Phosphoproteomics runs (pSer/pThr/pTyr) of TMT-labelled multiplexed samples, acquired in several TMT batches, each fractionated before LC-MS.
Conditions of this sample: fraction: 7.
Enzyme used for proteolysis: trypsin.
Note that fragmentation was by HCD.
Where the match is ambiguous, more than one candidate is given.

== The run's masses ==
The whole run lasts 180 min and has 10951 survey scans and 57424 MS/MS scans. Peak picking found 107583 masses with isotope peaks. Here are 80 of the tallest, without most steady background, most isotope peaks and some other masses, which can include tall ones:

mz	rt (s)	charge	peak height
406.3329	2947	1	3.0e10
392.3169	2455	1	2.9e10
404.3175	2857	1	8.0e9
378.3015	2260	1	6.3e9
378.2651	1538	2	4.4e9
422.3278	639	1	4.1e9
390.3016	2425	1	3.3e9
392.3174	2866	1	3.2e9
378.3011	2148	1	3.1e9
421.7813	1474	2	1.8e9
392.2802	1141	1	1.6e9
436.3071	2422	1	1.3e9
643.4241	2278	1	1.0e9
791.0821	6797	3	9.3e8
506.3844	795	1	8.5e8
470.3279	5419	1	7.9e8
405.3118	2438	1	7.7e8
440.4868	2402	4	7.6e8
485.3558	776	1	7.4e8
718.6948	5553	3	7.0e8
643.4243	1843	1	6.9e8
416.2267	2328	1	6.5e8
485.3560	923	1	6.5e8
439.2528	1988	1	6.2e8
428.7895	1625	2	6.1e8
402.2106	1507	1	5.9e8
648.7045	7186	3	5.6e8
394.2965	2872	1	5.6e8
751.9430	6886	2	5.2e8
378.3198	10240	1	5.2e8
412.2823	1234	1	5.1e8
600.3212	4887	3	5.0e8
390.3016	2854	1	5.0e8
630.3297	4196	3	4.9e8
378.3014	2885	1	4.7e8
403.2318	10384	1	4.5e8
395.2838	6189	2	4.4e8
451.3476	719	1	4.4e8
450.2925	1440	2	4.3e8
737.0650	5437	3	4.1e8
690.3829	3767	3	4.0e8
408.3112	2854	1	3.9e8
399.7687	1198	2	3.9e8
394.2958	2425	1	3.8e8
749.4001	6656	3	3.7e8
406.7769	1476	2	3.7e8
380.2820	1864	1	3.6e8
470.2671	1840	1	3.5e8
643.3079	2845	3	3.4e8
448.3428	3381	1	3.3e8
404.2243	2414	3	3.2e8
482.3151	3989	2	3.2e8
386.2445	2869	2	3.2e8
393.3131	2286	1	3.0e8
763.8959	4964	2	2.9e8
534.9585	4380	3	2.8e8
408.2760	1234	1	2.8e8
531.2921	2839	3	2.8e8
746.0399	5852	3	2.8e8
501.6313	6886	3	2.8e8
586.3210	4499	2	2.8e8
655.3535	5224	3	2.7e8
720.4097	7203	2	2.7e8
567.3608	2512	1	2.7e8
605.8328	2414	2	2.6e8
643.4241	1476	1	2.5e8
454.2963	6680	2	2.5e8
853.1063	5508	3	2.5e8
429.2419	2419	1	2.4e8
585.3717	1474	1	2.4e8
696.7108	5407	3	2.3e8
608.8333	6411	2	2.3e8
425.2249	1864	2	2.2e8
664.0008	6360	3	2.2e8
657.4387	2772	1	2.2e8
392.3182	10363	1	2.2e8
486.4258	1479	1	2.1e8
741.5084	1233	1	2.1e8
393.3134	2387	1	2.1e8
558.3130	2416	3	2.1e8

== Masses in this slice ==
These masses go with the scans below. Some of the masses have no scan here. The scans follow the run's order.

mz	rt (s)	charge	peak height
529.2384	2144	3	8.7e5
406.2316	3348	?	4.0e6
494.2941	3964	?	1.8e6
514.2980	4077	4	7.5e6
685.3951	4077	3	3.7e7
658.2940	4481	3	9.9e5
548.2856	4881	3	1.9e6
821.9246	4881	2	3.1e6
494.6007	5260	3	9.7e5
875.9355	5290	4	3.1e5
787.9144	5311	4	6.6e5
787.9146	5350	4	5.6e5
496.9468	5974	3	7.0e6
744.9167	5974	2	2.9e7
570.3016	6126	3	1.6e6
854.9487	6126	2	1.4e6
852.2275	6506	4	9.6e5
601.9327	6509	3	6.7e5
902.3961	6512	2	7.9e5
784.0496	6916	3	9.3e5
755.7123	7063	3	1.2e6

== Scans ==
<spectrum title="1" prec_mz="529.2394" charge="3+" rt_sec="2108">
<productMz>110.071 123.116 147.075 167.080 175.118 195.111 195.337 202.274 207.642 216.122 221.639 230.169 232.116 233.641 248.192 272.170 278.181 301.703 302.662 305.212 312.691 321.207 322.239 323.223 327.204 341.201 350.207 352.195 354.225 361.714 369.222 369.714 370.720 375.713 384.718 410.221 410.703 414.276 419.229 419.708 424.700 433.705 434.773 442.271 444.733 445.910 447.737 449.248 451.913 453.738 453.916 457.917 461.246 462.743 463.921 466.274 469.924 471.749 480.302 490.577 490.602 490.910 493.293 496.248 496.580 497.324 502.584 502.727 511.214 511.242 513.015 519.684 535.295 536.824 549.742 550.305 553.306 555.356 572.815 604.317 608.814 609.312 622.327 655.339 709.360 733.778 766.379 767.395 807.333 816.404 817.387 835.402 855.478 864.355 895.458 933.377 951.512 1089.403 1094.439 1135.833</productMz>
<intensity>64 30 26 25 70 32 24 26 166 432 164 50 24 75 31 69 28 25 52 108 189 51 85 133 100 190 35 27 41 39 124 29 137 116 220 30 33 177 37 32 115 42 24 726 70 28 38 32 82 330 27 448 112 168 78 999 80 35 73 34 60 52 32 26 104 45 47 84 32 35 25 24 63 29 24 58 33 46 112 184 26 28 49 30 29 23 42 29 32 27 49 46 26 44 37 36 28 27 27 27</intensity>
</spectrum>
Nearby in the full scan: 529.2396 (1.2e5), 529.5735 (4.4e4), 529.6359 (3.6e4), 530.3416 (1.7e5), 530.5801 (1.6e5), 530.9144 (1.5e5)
Proposed peptide: [TMTpro]-HLS[Phospho]GSSS[Phospho]PPPR (favoured, 65%); [TMTpro]-HLS[Phospho]GSS[Phospho]SPPPR (outside chance, 30%)
Localization is not certain.
Peaks accounted for, assuming the first: 175.118 -> y1, 272.170 -> y2, 369.222 -> y3, 466.274 -> y4, 233.641 -> y4²⁺, 807.333 -> y7, 864.355 -> y8, 442.271 -> b1, 221.639 -> b1²⁺, 555.356 -> b2, 278.181 -> b2²⁺, 433.705 -> b5²⁺, 352.195 -> y3-NH3, 449.248 -> y4-NH3, 535.295 -> y5-H3PO4, 622.327 -> y6-H3PO4, 709.360 -> y7-H3PO4, 766.379 -> y8-H3PO4, 933.377 -> y9-H3PO4, 312.691 -> b3-H3PO4²⁺, 341.201 -> b4-H3PO4²⁺, 384.718 -> b5-H3PO4²⁺, 424.700 -> b5-H2O²⁺, 414.276 -> a1, 496.580 -> precursor-H3PO4³⁺, 195.111 -> int(PP), 110.071 -> Imm-H, 305.212 -> whole tag

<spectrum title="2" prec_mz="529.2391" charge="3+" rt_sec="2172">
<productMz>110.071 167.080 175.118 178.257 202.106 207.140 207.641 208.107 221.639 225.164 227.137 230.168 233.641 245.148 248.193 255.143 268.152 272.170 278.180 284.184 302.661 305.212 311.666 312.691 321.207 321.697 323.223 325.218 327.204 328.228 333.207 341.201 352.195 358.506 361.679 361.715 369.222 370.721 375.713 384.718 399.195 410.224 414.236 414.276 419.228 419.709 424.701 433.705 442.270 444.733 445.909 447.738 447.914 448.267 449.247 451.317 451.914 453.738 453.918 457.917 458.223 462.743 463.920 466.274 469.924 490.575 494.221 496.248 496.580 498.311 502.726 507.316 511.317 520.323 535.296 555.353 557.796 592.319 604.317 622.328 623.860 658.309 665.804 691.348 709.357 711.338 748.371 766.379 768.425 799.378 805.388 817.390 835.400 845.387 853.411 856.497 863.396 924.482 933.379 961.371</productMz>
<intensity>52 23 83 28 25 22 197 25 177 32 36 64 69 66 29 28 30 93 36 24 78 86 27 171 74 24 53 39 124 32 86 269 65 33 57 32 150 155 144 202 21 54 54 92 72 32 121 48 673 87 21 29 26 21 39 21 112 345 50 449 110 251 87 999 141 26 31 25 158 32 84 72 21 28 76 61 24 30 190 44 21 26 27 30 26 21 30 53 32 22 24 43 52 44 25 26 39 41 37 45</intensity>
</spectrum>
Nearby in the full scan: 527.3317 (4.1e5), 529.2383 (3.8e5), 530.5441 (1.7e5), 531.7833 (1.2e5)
Proposed peptide: [TMTpro]-HLS[Phospho]GSSS[Phospho]PPPR (secure, 98%)
Peaks accounted for: 175.118 -> y1, 272.170 -> y2, 369.222 -> y3, 466.274 -> y4, 233.641 -> y4²⁺, 442.270 -> b1, 221.639 -> b1²⁺, 555.353 -> b2, 278.180 -> b2²⁺, 361.679 -> b3²⁺, 433.705 -> b5²⁺, 255.143 -> y2-NH3, 352.195 -> y3-NH3, 448.267 -> y4-H2O, 449.247 -> y4-NH3, 535.296 -> y5-H3PO4, 268.152 -> y5-H3PO4²⁺, 622.328 -> y6-H3PO4, 311.666 -> y6-H3PO4²⁺, 709.357 -> y7-H3PO4, 766.379 -> y8-H3PO4, 933.379 -> y9-H3PO4, 312.691 -> b3-H3PO4²⁺, 341.201 -> b4-H3PO4²⁺, 768.425 -> b5-H3PO4, 384.718 -> b5-H3PO4²⁺, 424.701 -> b5-H2O²⁺, 414.276 -> a1, 496.580 -> precursor-H3PO4³⁺, 110.071 -> Imm-H, 305.212 -> whole tag

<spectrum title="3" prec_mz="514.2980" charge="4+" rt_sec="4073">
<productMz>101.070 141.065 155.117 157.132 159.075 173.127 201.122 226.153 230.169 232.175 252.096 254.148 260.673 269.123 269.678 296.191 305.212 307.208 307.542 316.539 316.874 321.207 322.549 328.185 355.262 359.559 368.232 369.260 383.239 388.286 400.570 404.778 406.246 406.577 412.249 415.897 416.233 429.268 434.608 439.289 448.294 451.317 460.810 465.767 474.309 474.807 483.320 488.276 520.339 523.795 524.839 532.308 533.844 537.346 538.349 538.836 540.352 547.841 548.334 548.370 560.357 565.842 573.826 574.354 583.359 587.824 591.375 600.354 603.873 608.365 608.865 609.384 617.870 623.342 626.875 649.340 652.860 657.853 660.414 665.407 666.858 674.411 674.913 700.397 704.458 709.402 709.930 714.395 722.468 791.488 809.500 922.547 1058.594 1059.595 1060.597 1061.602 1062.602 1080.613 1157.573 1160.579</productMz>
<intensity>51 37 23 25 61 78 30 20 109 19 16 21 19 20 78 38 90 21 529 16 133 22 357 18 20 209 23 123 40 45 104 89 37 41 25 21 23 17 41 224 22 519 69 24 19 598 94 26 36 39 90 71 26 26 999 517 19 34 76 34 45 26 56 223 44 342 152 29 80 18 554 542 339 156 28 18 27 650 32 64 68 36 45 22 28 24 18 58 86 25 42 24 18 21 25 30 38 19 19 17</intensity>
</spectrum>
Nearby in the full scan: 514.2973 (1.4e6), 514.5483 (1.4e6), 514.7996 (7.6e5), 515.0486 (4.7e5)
Proposed peptide: [TMTpro]-K[TMTpro]AS[Phospho]AQASLASK[TMTpro] (secure, 99%)
Peaks accounted for: 451.317 -> y1, 538.349 -> y2, 269.678 -> y2²⁺, 609.384 -> y3, 722.468 -> y4, 809.500 -> y5, 369.260 -> b1²⁺, 404.778 -> b2²⁺, 488.276 -> b3²⁺, 523.795 -> b4²⁺, 587.824 -> b5²⁺, 623.342 -> b6²⁺, 666.858 -> b7²⁺, 520.339 -> y2-H2O, 260.673 -> y2-H2O²⁺, 591.375 -> y3-H2O, 296.191 -> y3-H2O²⁺, 704.458 -> y4-H2O, 791.488 -> y5-H2O, 1062.602 -> y8-NH3, 439.289 -> b3-H3PO4²⁺, 474.807 -> b4-H3PO4²⁺, 538.836 -> b5-H3PO4²⁺, 574.354 -> b6-H3PO4²⁺, 617.870 -> b7-H3PO4²⁺, 657.853 -> b7-H2O²⁺, 674.411 -> b8-H3PO4²⁺, 714.395 -> b8-H2O²⁺, 709.930 -> b9-H3PO4²⁺, 141.065 -> int(AS-H2O), 159.075 -> int(AS), 173.127 -> int(SL-CO), 201.122 -> int(SL), 101.070 -> Imm-Q, 305.212 -> whole tag, 674.913 -> b8-H3PO4²⁺ M+1

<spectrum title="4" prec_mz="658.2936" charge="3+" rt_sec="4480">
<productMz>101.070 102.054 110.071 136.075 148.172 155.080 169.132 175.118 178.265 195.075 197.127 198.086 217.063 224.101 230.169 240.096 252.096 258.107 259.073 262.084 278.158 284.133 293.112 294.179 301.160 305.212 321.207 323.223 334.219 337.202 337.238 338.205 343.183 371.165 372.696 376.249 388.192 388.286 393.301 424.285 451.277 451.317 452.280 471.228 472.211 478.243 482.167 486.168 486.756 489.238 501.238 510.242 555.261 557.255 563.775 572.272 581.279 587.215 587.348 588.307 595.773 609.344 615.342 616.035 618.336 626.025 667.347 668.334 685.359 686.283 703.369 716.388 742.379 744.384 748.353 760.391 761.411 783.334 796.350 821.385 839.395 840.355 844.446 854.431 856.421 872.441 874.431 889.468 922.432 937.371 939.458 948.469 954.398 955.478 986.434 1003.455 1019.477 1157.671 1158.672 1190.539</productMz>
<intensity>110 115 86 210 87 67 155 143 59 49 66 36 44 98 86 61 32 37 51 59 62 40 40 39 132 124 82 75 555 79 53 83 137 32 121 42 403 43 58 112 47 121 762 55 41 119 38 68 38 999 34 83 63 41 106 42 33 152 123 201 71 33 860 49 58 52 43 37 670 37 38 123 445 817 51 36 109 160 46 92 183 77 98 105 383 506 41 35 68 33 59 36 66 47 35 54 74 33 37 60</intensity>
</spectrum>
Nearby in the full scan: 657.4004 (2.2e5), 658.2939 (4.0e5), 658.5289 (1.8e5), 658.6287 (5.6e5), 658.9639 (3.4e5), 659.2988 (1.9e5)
Proposed peptide: [TMTpro]-FYEQM[Oxidation]NGPVTSGS[Phospho]R (probable, 95%)
Peaks accounted for: 175.118 -> y1, 486.168 -> y4, 587.215 -> y5, 686.283 -> y6, 783.334 -> y7, 840.355 -> y8, 954.398 -> y9, 452.280 -> b1, 615.342 -> b2, 744.384 -> b3, 872.441 -> b4, 1019.477 -> b5, 1190.539 -> b7, 301.160 -> y3-H3PO4, 388.192 -> y4-H3PO4, 489.238 -> y5-H3PO4, 588.307 -> y6-H3PO4, 685.359 -> y7-H3PO4, 343.183 -> y7-H3PO4²⁺, 742.379 -> y8-H3PO4, 856.421 -> y9-H3PO4, 937.371 -> y9-NH3, 1003.455 -> y10-H3PO4, 854.431 -> b4-H2O, 955.478 -> b5-CH4SO, 424.285 -> a1, 587.348 -> a2, 716.388 -> a3, 844.446 -> a4, 155.080 -> int(GP), 169.132 -> int(PV-CO), 197.127 -> int(PV), 240.096 -> int(EQ-H2O), 258.107 -> int(EQ), 262.084 -> int(M[Oxidation]N), 293.112 -> int(YE), 101.070 -> Imm-Q, 102.054 -> Imm-E, 136.075 -> Imm-Y, 305.212 -> whole tag

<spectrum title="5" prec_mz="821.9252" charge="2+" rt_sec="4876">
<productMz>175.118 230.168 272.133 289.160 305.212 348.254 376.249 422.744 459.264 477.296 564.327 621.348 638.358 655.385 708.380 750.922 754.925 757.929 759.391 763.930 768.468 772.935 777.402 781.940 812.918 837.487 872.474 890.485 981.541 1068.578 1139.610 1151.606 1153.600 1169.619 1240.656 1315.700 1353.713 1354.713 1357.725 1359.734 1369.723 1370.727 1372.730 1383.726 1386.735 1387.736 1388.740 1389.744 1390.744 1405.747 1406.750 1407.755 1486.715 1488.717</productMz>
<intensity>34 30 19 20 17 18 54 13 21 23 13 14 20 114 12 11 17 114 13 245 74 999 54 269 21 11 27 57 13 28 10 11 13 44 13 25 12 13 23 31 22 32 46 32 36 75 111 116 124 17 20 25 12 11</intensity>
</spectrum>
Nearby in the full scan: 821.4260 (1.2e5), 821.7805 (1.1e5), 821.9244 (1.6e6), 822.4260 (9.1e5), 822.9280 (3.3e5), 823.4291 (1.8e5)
Proposed peptide: [TMTpro]-ATSGSS[Phospho]LPVGINR (secure, 98%)
Peaks accounted for: 175.118 -> y1, 289.160 -> y2, 459.264 -> y4, 655.385 -> y6, 768.468 -> y7, 376.249 -> b1, 477.296 -> b2, 564.327 -> b3, 621.348 -> b4, 708.380 -> b5, 272.133 -> y2-NH3, 638.358 -> y6-NH3, 837.487 -> y8-H3PO4, 981.541 -> y10-H3PO4, 1068.578 -> y11-H3PO4, 1169.619 -> y12-H3PO4, 777.402 -> b6-H3PO4, 890.485 -> b7-H3PO4, 348.254 -> a1, 772.935 -> precursor-H3PO4²⁺, 812.918 -> precursor-H2O²⁺, 305.212 -> whole tag

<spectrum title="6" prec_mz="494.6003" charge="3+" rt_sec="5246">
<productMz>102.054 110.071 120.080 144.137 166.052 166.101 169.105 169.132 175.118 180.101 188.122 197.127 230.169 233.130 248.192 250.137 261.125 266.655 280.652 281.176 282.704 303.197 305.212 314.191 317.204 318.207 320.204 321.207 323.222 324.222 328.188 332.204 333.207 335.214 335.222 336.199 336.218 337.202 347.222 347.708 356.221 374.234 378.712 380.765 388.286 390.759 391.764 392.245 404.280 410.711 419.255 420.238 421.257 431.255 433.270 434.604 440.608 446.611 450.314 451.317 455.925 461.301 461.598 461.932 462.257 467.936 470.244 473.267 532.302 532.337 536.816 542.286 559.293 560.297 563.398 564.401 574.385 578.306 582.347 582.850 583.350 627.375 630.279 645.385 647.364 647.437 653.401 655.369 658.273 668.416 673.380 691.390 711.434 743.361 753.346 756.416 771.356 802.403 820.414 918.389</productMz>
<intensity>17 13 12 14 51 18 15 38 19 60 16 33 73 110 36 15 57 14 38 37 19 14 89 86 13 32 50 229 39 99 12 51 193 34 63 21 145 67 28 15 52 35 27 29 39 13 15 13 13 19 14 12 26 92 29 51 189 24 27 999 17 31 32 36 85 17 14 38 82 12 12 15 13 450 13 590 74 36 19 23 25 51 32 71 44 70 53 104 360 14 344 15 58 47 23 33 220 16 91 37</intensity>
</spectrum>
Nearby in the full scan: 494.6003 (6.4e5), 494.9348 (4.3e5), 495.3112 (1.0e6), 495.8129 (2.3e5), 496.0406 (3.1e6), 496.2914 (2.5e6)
Proposed peptide: [TMTpro]-S[Phospho]GELM[Oxidation]IK[TMTpro] (favoured, 75%)
Peaks accounted for: 451.317 -> y1, 564.401 -> y2, 282.704 -> y2²⁺, 711.434 -> y3, 356.221 -> y3²⁺, 658.273 -> b3, 771.356 -> b4, 918.389 -> b5, 647.437 -> y3-CH4SO, 324.222 -> y3-CH4SO²⁺, 347.708 -> y3-NH3²⁺, 431.255 -> b2-H3PO4, 560.297 -> b3-H3PO4, 673.380 -> b4-H3PO4, 753.346 -> b4-H2O, 820.414 -> b5-H3PO4, 630.279 -> a3, 743.361 -> a4, 473.267 -> precursor-CH4SO³⁺, 233.130 -> int(LM[Oxidation]-CO), 261.125 -> int(LM[Oxidation]), 102.054 -> Imm-E, 305.212 -> whole tag

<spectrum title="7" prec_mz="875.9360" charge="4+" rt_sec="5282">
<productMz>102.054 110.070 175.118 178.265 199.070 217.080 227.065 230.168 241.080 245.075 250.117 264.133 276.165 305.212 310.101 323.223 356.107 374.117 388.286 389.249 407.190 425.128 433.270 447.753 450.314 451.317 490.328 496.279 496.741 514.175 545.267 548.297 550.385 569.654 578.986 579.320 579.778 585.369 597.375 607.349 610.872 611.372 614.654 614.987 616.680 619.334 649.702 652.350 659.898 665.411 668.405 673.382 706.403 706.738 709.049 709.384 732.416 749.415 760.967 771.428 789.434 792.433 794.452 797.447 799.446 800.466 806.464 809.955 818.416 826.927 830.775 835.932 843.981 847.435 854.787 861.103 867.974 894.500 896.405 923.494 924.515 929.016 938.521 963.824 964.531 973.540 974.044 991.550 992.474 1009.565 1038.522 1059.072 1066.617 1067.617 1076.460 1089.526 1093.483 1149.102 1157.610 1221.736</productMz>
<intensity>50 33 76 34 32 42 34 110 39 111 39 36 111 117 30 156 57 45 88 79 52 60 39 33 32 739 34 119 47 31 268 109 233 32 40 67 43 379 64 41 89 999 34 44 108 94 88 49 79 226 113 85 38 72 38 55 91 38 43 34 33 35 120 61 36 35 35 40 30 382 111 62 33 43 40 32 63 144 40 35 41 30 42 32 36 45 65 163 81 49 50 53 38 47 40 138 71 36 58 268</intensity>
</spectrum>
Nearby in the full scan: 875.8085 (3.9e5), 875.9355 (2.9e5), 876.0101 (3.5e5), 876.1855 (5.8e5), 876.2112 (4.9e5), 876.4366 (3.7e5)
Proposed peptide: [TMTpro]-QDAIGK[TMTpro]PPPSSTSAGNQS[Phospho]PPET[Phospho]PVLTR (favoured, 80%); [TMTpro]-QDAIGK[TMTpro]PPPSST[Phospho]SAGNQSPPET[Phospho]PVLTR (outside chance, 10%); [TMTpro]-QDAIGK[TMTpro]PPPSS[Phospho]TSAGNQSPPET[Phospho]PVLTR (outside chance, 5%)
Localization is not certain.
Peaks accounted for, assuming the first: 175.118 -> y1, 276.165 -> y2, 389.249 -> y3, 585.369 -> y5, 992.474 -> y8, 496.741 -> y8²⁺, 1089.526 -> y9, 545.267 -> y9²⁺, 433.270 -> b1, 548.297 -> b2, 619.334 -> b3, 732.416 -> b4, 789.434 -> b5, 1221.736 -> b6, 611.372 -> b6²⁺, 659.898 -> b7²⁺, 800.466 -> b10²⁺, 843.981 -> b11²⁺, 894.500 -> b12²⁺, 973.540 -> b14²⁺, 1059.072 -> b16²⁺, 668.405 -> y6-H3PO4, 797.447 -> y7-H3PO4, 447.753 -> y8-H3PO4²⁺, 991.550 -> y9-H3PO4, 496.279 -> y9-H3PO4²⁺, 579.778 -> y10-H3PO4²⁺, 771.428 -> b5-H2O, 929.016 -> b13-H2O²⁺, 964.531 -> b14-H2O²⁺, 1157.610 -> b18-H3PO4²⁺, 490.328 -> int(GK[TMTpro]), 102.054 -> Imm-E, 305.212 -> whole tag, 974.044 -> b14²⁺ M+1

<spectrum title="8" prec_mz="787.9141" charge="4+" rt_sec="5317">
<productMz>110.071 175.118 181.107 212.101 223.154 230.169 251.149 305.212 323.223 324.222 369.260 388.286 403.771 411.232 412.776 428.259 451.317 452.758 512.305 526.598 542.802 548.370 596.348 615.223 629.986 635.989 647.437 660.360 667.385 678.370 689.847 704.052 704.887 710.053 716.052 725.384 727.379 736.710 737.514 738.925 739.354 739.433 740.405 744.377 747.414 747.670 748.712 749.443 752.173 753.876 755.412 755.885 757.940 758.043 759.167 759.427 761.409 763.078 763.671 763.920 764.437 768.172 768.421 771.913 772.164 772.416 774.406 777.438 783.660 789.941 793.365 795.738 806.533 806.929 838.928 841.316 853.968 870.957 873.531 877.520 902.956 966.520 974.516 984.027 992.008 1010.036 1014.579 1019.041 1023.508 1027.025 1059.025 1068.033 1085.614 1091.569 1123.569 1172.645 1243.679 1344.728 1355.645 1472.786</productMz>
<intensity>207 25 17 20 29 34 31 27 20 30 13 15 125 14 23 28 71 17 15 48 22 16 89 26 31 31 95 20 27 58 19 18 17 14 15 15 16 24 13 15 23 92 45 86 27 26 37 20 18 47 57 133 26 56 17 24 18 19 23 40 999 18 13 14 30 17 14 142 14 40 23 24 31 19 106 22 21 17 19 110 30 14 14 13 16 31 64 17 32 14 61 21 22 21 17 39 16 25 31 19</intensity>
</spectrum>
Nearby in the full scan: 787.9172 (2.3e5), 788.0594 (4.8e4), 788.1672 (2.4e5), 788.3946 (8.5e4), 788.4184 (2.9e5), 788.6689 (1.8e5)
Proposed peptide: [TMTpro]-K[TMTpro]S[Phospho]PTM[Oxidation]EQAVQTASAHLPAPAPVGR (secure, 99%)
Peaks accounted for: 175.118 -> y1, 428.259 -> y4, 596.348 -> y6, 667.385 -> y7, 764.437 -> y8, 877.520 -> y9, 1014.579 -> y10, 1085.614 -> y11, 1172.645 -> y12, 1243.679 -> y13, 1344.728 -> y14, 1472.786 -> y15, 737.514 -> b1, 369.260 -> b1²⁺, 452.758 -> b2²⁺, 689.847 -> b6²⁺, 753.876 -> b7²⁺, 838.928 -> b9²⁺, 902.956 -> b10²⁺, 1068.033 -> b14²⁺, 758.043 -> b15³⁺, 795.738 -> b16³⁺, 411.232 -> y4-NH3, 747.414 -> y8-NH3, 806.533 -> b2-H3PO4, 403.771 -> b2-H3PO4²⁺, 542.802 -> b4-H2O²⁺, 704.887 -> b7-H3PO4²⁺, 740.405 -> b8-H3PO4²⁺, 789.941 -> b9-H3PO4²⁺, 853.968 -> b10-H3PO4²⁺, 1023.508 -> b13-H2O²⁺, 1019.041 -> b14-H3PO4²⁺, 1059.025 -> b14-H2O²⁺, 771.913 -> precursor-CH4SO⁴⁺, 783.660 -> precursor-NH3⁴⁺, 223.154 -> int(HL-CO), 251.149 -> int(HL), 110.071 -> Imm-H, 305.212 -> whole tag, 772.164 -> precursor-CH4SO⁴⁺ M+1, 772.416 -> precursor-CH4SO⁴⁺ M+2

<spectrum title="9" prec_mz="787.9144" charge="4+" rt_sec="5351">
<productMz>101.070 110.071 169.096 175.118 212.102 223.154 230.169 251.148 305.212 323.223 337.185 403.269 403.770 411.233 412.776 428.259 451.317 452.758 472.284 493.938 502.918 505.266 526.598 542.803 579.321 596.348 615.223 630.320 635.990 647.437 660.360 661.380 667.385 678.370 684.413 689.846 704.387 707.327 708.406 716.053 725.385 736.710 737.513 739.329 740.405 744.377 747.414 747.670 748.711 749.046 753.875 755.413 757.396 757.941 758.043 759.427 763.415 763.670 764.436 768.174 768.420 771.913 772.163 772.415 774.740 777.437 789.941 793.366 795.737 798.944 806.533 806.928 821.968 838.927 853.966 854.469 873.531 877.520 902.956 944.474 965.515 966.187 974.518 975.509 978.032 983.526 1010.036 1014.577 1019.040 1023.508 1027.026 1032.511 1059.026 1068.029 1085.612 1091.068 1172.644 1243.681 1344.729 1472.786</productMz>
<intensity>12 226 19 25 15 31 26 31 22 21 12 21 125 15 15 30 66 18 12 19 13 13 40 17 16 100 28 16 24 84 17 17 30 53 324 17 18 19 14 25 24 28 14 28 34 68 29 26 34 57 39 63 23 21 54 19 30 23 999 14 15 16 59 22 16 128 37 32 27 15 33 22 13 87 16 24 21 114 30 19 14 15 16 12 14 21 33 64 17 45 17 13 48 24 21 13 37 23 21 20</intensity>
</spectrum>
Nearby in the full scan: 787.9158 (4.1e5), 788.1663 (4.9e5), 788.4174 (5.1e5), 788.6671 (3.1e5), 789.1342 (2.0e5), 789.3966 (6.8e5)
The same precursor as scan 8. The peaks in common include scan 8's y8, y9, y10, y11, y12, y13, y14 and y15.
Proposed peptide: [TMTpro]-K[TMTpro]S[Phospho]PTM[Oxidation]EQAVQTASAHLPAPAPVGR (secure, 98%)
Peaks accounted for: 175.118 -> y1, 428.259 -> y4, 596.348 -> y6, 667.385 -> y7, 764.436 -> y8, 877.520 -> y9, 1014.577 -> y10, 1085.612 -> y11, 1172.644 -> y12, 1243.681 -> y13, 1344.729 -> y14, 1472.786 -> y15, 749.046 -> y22³⁺, 737.513 -> b1, 452.758 -> b2²⁺, 689.846 -> b6²⁺, 753.875 -> b7²⁺, 838.927 -> b9²⁺, 902.956 -> b10²⁺, 1032.511 -> b13²⁺, 1068.029 -> b14²⁺, 758.043 -> b15³⁺, 795.737 -> b16³⁺, 411.233 -> y4-NH3, 579.321 -> y6-NH3, 747.414 -> y8-NH3, 806.533 -> b2-H3PO4, 403.770 -> b2-H3PO4²⁺, 542.803 -> b4-H2O²⁺, 740.405 -> b8-H3PO4²⁺, 789.941 -> b9-H3PO4²⁺, 853.966 -> b10-H3PO4²⁺, 944.474 -> b11-H2O²⁺, 983.526 -> b13-H3PO4²⁺, 1023.508 -> b13-H2O²⁺, 1019.040 -> b14-H3PO4²⁺, 1059.026 -> b14-H2O²⁺, 763.415 -> precursor-H3PO4⁴⁺, 771.913 -> precursor-CH4SO⁴⁺, 169.096 -> int(PA), 223.154 -> int(HL-CO), 251.148 -> int(HL), 337.185 -> int(PAPA), 101.070 -> Imm-Q, 110.071 -> Imm-H, 305.212 -> whole tag, 763.670 -> precursor-H3PO4⁴⁺ M+1, 854.469 -> b10-H3PO4²⁺ M+1

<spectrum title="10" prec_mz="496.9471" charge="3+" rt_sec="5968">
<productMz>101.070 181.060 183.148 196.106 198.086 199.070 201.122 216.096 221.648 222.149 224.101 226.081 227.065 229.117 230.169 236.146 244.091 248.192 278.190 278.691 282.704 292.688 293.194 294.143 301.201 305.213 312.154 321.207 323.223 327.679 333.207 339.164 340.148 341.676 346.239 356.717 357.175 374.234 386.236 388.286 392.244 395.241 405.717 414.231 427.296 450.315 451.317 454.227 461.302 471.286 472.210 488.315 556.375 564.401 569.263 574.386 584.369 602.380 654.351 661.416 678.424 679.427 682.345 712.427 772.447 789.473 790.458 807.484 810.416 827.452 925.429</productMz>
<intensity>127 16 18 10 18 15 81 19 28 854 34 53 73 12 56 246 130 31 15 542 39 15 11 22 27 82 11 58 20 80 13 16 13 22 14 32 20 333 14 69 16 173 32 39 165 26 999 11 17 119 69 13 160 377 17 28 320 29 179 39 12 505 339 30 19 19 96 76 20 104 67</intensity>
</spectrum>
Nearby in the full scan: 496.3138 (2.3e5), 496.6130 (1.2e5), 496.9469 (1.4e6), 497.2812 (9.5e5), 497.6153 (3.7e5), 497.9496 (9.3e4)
Proposed peptide: [TMTpro]-S[Phospho]PLQDLK[TMTpro] (secure, 99%)
Peaks accounted for: 451.317 -> y1, 564.401 -> y2, 282.704 -> y2²⁺, 679.427 -> y3, 807.484 -> y4, 472.210 -> b1, 569.263 -> b2, 682.345 -> b3, 925.429 -> b5, 661.416 -> y3-H2O, 789.473 -> y4-H2O, 790.458 -> y4-NH3, 395.241 -> y4-H2O²⁺, 471.286 -> b2-H3PO4, 584.369 -> b3-H3PO4, 712.427 -> b4-H3PO4, 827.452 -> b5-H3PO4, 654.351 -> a3, 201.122 -> int(DL-CO), 216.096 -> int(QD-CO), 229.117 -> int(DL), 244.091 -> int(QD), 357.175 -> int(LQD), 454.227 -> int(PLQD), 101.070 -> Imm-Q, 305.213 -> whole tag

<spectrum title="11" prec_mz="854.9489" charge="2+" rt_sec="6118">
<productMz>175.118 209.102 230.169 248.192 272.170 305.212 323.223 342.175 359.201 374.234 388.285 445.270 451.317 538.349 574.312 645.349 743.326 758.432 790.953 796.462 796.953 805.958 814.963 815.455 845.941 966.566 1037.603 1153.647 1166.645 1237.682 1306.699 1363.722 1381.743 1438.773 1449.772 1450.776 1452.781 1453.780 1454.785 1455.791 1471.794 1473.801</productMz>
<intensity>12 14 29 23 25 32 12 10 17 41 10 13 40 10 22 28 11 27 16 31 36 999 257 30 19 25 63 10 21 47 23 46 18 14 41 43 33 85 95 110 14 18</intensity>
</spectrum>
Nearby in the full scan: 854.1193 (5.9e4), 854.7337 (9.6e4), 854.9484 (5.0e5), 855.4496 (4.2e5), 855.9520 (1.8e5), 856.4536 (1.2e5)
Proposed peptide: [TMTpro]-S[Phospho]AEALGPGALVSPR (secure, 99%)
Peaks accounted for: 175.118 -> y1, 272.170 -> y2, 359.201 -> y3, 796.462 -> y8, 966.566 -> y10, 1037.603 -> y11, 1166.645 -> y12, 1237.682 -> y13, 743.326 -> b4, 342.175 -> y3-NH3, 445.270 -> b2-H3PO4, 574.312 -> b3-H3PO4, 645.349 -> b4-H3PO4, 758.432 -> b5-H3PO4, 815.455 -> b6-H3PO4, 1153.647 -> b10-H3PO4, 805.958 -> precursor-H3PO4²⁺, 845.941 -> precursor-H2O²⁺, 305.212 -> whole tag

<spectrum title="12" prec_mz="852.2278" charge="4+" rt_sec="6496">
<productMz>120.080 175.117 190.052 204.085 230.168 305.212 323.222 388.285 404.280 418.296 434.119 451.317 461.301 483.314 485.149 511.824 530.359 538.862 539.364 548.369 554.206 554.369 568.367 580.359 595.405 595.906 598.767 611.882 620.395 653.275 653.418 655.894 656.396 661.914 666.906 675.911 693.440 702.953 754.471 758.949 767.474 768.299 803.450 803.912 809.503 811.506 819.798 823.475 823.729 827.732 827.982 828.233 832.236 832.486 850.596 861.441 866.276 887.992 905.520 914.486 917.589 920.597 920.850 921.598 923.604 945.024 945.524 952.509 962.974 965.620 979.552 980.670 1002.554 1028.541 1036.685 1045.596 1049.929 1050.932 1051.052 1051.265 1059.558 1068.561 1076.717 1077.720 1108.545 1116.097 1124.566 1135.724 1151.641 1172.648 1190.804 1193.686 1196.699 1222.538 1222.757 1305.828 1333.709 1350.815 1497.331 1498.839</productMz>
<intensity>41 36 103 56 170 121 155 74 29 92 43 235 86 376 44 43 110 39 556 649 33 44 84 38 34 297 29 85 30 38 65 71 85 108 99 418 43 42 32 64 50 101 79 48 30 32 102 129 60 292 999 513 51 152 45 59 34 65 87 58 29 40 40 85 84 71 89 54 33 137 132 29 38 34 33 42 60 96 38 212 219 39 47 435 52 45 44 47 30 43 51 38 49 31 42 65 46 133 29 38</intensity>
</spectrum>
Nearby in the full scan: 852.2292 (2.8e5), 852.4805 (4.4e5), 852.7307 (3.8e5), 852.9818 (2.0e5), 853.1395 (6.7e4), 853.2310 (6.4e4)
Proposed peptide: [TMTpro]-LK[TMTpro]N[Deamidated]GLSQPS[Phospho]EEEVDIPK[TMTpro]PK[TMTpro] (probable, 90%)
Peaks accounted for: 451.317 -> y1, 548.369 -> y2, 980.670 -> y3, 1077.720 -> y4, 539.364 -> y4²⁺, 1190.804 -> y5, 595.906 -> y5²⁺, 1305.828 -> y6, 653.418 -> y6²⁺, 702.953 -> y7²⁺, 767.474 -> y8²⁺, 1028.541 -> y12²⁺, 418.296 -> b1, 850.596 -> b2, 965.620 -> b3, 483.314 -> b3²⁺, 511.824 -> b4²⁺, 1135.724 -> b5, 568.367 -> b5²⁺, 1222.757 -> b6, 611.882 -> b6²⁺, 1350.815 -> b7, 675.911 -> b7²⁺, 1108.545 -> b14²⁺, 530.359 -> y2-H2O, 979.552 -> y12-H3PO4²⁺, 666.906 -> b7-H2O²⁺, 758.949 -> b9-H3PO4²⁺, 823.475 -> b10-H3PO4²⁺, 887.992 -> b11-H3PO4²⁺, 952.509 -> b12-H3PO4²⁺, 1059.558 -> b14-H3PO4²⁺, 1116.097 -> b15-H3PO4²⁺, 827.732 -> precursor-H3PO4⁴⁺, 305.212 -> whole tag, 827.982 -> precursor-H3PO4⁴⁺ M+1, 828.233 -> precursor-H3PO4⁴⁺ M+2

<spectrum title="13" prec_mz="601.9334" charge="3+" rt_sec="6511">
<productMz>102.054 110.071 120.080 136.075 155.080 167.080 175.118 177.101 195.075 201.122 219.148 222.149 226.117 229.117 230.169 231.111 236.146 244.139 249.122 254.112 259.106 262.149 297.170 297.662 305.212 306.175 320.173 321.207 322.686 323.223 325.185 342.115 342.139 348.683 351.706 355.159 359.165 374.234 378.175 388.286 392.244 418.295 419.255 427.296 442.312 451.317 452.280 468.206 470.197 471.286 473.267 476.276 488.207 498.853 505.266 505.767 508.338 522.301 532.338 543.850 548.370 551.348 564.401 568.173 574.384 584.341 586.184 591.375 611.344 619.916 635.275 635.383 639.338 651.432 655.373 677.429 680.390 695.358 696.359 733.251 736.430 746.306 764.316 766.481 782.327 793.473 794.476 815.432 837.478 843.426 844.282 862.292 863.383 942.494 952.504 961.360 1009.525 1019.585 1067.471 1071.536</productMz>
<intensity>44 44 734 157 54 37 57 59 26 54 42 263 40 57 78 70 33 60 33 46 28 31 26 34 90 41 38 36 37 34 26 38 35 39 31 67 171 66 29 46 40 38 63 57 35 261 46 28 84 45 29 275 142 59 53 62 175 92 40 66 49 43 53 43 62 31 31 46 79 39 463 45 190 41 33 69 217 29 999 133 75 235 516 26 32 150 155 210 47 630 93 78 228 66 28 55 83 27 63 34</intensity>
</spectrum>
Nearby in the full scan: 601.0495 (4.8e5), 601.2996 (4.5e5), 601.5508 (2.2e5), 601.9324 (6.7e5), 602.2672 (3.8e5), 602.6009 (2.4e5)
Proposed peptide: [TMTpro]-NGYGFVEFEDS[Phospho]R (secure, 98%)
Peaks accounted for: 175.118 -> y1, 342.115 -> y2, 586.184 -> y4, 733.251 -> y5, 862.292 -> y6, 961.360 -> y7, 419.255 -> b1, 476.276 -> b2, 639.338 -> b3, 696.359 -> b4, 843.426 -> b5, 942.494 -> b6, 1071.536 -> b7, 244.139 -> y2-H3PO4, 359.165 -> y3-H3PO4, 488.207 -> y4-H3PO4, 568.173 -> y4-H2O, 635.275 -> y5-H3PO4, 764.316 -> y6-H3PO4, 844.282 -> y6-H2O, 863.383 -> y7-H3PO4, 1067.471 -> y9-H3PO4, 611.344 -> a3, 815.432 -> a5, 201.122 -> int(VE-CO), 229.117 -> int(VE), 102.054 -> Imm-E, 120.080 -> Imm-F, 136.075 -> Imm-Y, 305.212 -> whole tag

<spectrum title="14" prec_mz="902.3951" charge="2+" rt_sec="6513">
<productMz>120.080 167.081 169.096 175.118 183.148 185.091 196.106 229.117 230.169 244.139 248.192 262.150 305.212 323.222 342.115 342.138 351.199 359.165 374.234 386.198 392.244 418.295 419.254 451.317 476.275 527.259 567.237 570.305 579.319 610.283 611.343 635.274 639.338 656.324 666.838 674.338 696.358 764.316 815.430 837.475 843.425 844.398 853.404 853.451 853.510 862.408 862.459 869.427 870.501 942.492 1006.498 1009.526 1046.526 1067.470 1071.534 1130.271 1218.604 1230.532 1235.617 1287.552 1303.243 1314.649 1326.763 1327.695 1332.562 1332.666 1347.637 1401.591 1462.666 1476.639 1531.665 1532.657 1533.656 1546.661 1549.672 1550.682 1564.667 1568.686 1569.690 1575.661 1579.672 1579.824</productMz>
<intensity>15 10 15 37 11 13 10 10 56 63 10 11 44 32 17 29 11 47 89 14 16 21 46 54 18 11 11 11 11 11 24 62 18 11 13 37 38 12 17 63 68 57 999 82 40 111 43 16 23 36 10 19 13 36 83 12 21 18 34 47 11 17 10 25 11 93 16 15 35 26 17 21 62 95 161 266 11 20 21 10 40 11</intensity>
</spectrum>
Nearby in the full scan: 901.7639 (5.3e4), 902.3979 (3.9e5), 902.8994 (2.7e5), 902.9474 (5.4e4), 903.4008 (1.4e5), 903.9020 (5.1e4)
Same neutral mass as scan 13, at another charge and at about the same time. The peaks in common include scan 13's b2, b3, b4, b5, b6, b7, y1 and y2.
Proposed peptide: [TMTpro]-NGYGFVEFEDS[Phospho]R (secure, 99%)
Peaks accounted for: 175.118 -> y1, 342.115 -> y2, 419.254 -> b1, 476.275 -> b2, 639.338 -> b3, 696.358 -> b4, 843.425 -> b5, 942.492 -> b6, 1071.534 -> b7, 1218.604 -> b8, 1347.637 -> b9, 1462.666 -> b10, 244.139 -> y2-H3PO4, 359.165 -> y3-H3PO4, 635.274 -> y5-H3PO4, 764.316 -> y6-H3PO4, 1067.470 -> y9-H3PO4, 1230.532 -> y10-H3PO4, 1287.552 -> y11-H3PO4, 611.343 -> a3, 815.430 -> a5, 853.404 -> precursor-H3PO4²⁺, 229.117 -> int(VE), 120.080 -> Imm-F, 305.212 -> whole tag

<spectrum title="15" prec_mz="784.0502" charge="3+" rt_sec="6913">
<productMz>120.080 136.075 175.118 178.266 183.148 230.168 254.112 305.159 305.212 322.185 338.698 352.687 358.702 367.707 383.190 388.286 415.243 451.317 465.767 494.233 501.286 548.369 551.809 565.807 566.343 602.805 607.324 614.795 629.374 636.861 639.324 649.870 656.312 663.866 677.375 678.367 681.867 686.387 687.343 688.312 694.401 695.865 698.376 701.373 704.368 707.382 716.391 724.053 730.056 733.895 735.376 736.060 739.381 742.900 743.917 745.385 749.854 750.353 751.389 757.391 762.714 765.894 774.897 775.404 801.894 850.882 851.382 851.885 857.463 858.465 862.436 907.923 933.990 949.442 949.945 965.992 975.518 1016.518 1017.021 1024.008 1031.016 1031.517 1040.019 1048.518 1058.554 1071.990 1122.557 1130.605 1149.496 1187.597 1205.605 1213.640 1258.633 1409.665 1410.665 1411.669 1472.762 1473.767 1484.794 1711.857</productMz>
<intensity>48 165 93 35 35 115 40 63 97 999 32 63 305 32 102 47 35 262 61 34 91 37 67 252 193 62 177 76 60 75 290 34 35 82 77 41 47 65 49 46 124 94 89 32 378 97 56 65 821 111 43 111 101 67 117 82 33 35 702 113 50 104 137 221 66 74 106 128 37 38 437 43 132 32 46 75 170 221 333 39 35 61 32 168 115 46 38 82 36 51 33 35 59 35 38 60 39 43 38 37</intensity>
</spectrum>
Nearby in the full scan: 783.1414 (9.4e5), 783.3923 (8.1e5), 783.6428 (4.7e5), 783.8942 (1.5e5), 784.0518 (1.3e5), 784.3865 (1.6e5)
Proposed peptide: [TMTpro]-S[Phospho]RADLTAEM[Oxidation]ISAPLGDFR (probable, 90%)
Peaks accounted for: 175.118 -> y1, 322.185 -> y2, 494.233 -> y4, 704.368 -> y6, 352.687 -> y6²⁺, 775.404 -> y7, 862.436 -> y8, 975.518 -> y9, 1122.557 -> y10, 614.795 -> b8²⁺, 688.312 -> b9²⁺, 305.159 -> y2-NH3, 687.343 -> y6-NH3, 757.391 -> y7-H2O, 1058.554 -> y10-CH4SO, 1187.597 -> y11-CH4SO, 1258.633 -> y12-CH4SO, 1472.762 -> y14-CH4SO, 716.391 -> b4-H3PO4, 358.702 -> b4-H3PO4²⁺, 415.243 -> b5-H3PO4²⁺, 465.767 -> b6-H3PO4²⁺, 501.286 -> b7-H3PO4²⁺, 1130.605 -> b8-H3PO4, 565.807 -> b8-H3PO4²⁺, 639.324 -> b9-H3PO4²⁺, 695.865 -> b10-H3PO4²⁺, 739.381 -> b11-H3PO4²⁺, 774.897 -> b12-H3PO4²⁺, 965.992 -> b16-H3PO4²⁺, 751.389 -> precursor-H3PO4³⁺, 762.714 -> precursor-CH4SO³⁺, 383.190 -> int(PLGD), 120.080 -> Imm-F, 305.212 -> whole tag, 1473.767 -> y14-CH4SO M+1

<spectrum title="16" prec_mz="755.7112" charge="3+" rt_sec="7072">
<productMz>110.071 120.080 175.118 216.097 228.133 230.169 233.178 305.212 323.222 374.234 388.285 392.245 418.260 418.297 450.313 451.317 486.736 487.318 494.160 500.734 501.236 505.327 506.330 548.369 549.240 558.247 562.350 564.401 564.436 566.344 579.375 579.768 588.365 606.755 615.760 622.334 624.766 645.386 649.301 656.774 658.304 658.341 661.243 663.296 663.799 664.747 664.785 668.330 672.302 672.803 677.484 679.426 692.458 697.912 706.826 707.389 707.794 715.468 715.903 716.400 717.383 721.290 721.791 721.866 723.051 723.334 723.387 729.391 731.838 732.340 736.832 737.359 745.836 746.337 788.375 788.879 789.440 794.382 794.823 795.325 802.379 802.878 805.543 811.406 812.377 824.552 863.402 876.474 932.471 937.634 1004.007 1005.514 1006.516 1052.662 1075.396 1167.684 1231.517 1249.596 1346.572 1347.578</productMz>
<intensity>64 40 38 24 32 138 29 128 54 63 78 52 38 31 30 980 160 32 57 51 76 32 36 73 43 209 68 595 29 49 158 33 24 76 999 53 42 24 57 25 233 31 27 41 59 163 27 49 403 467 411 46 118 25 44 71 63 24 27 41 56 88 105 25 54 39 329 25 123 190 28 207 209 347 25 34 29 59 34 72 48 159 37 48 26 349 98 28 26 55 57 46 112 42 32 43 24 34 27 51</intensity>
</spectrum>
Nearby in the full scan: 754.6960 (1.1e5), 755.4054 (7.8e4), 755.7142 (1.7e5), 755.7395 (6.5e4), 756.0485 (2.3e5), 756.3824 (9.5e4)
Proposed peptide: [TMTpro]-STEDGS[Phospho]HDDLFLIK[TMTpro] (secure, 99%)
Peaks accounted for: 451.317 -> y1, 564.401 -> y2, 677.484 -> y3, 824.552 -> y4, 937.634 -> y5, 1052.662 -> y6, 1167.684 -> y7, 392.245 -> b1, 622.334 -> b3, 737.359 -> b4, 794.382 -> b5, 664.747 -> b9²⁺, 721.290 -> b10²⁺, 794.823 -> b11²⁺, 715.903 -> y10-H3PO4²⁺, 863.402 -> b6-H3PO4, 500.734 -> b7-H3PO4²⁺, 558.247 -> b8-H3PO4²⁺, 615.760 -> b9-H3PO4²⁺, 672.302 -> b10-H3PO4²⁺, 745.836 -> b11-H3PO4²⁺, 802.379 -> b12-H3PO4²⁺, 723.051 -> precursor-H3PO4³⁺, 110.071 -> Imm-H, 120.080 -> Imm-F, 305.212 -> whole tag, 672.803 -> b10-H3PO4²⁺ M+1, 716.400 -> y10-H3PO4²⁺ M+1, 721.791 -> b10²⁺ M+1, 746.337 -> b11-H3PO4²⁺ M+1

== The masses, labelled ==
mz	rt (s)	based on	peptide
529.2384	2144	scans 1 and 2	[TMTpro]-HLS[Phospho]GSSS[Phospho]PPPR
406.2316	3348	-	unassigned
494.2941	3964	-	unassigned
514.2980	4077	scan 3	[TMTpro]-K[TMTpro]AS[Phospho]AQASLASK[TMTpro]
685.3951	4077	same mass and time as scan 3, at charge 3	[TMTpro]-K[TMTpro]AS[Phospho]AQASLASK[TMTpro]
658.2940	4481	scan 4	[TMTpro]-FYEQM[Oxidation]NGPVTSGS[Phospho]R
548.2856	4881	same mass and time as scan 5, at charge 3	[TMTpro]-ATSGSS[Phospho]LPVGINR
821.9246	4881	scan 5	[TMTpro]-ATSGSS[Phospho]LPVGINR
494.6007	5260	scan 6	[TMTpro]-S[Phospho]GELM[Oxidation]IK[TMTpro] (uncertain)
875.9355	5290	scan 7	[TMTpro]-QDAIGK[TMTpro]PPPSSTSAGNQS[Phospho]PPET[Phospho]PVLTR (site uncertain)
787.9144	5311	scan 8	[TMTpro]-K[TMTpro]S[Phospho]PTM[Oxidation]EQAVQTASAHLPAPAPVGR
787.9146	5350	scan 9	[TMTpro]-K[TMTpro]S[Phospho]PTM[Oxidation]EQAVQTASAHLPAPAPVGR
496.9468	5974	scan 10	[TMTpro]-S[Phospho]PLQDLK[TMTpro]
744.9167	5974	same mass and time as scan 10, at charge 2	[TMTpro]-S[Phospho]PLQDLK[TMTpro]
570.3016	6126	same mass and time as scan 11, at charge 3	[TMTpro]-S[Phospho]AEALGPGALVSPR
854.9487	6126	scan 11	[TMTpro]-S[Phospho]AEALGPGALVSPR
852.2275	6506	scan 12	[TMTpro]-LK[TMTpro]N[Deamidated]GLSQPS[Phospho]EEEVDIPK[TMTpro]PK[TMTpro]
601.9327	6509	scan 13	[TMTpro]-NGYGFVEFEDS[Phospho]R
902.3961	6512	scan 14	[TMTpro]-NGYGFVEFEDS[Phospho]R
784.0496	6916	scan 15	[TMTpro]-S[Phospho]RADLTAEM[Oxidation]ISAPLGDFR
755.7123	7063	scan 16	[TMTpro]-STEDGS[Phospho]HDDLFLIK[TMTpro]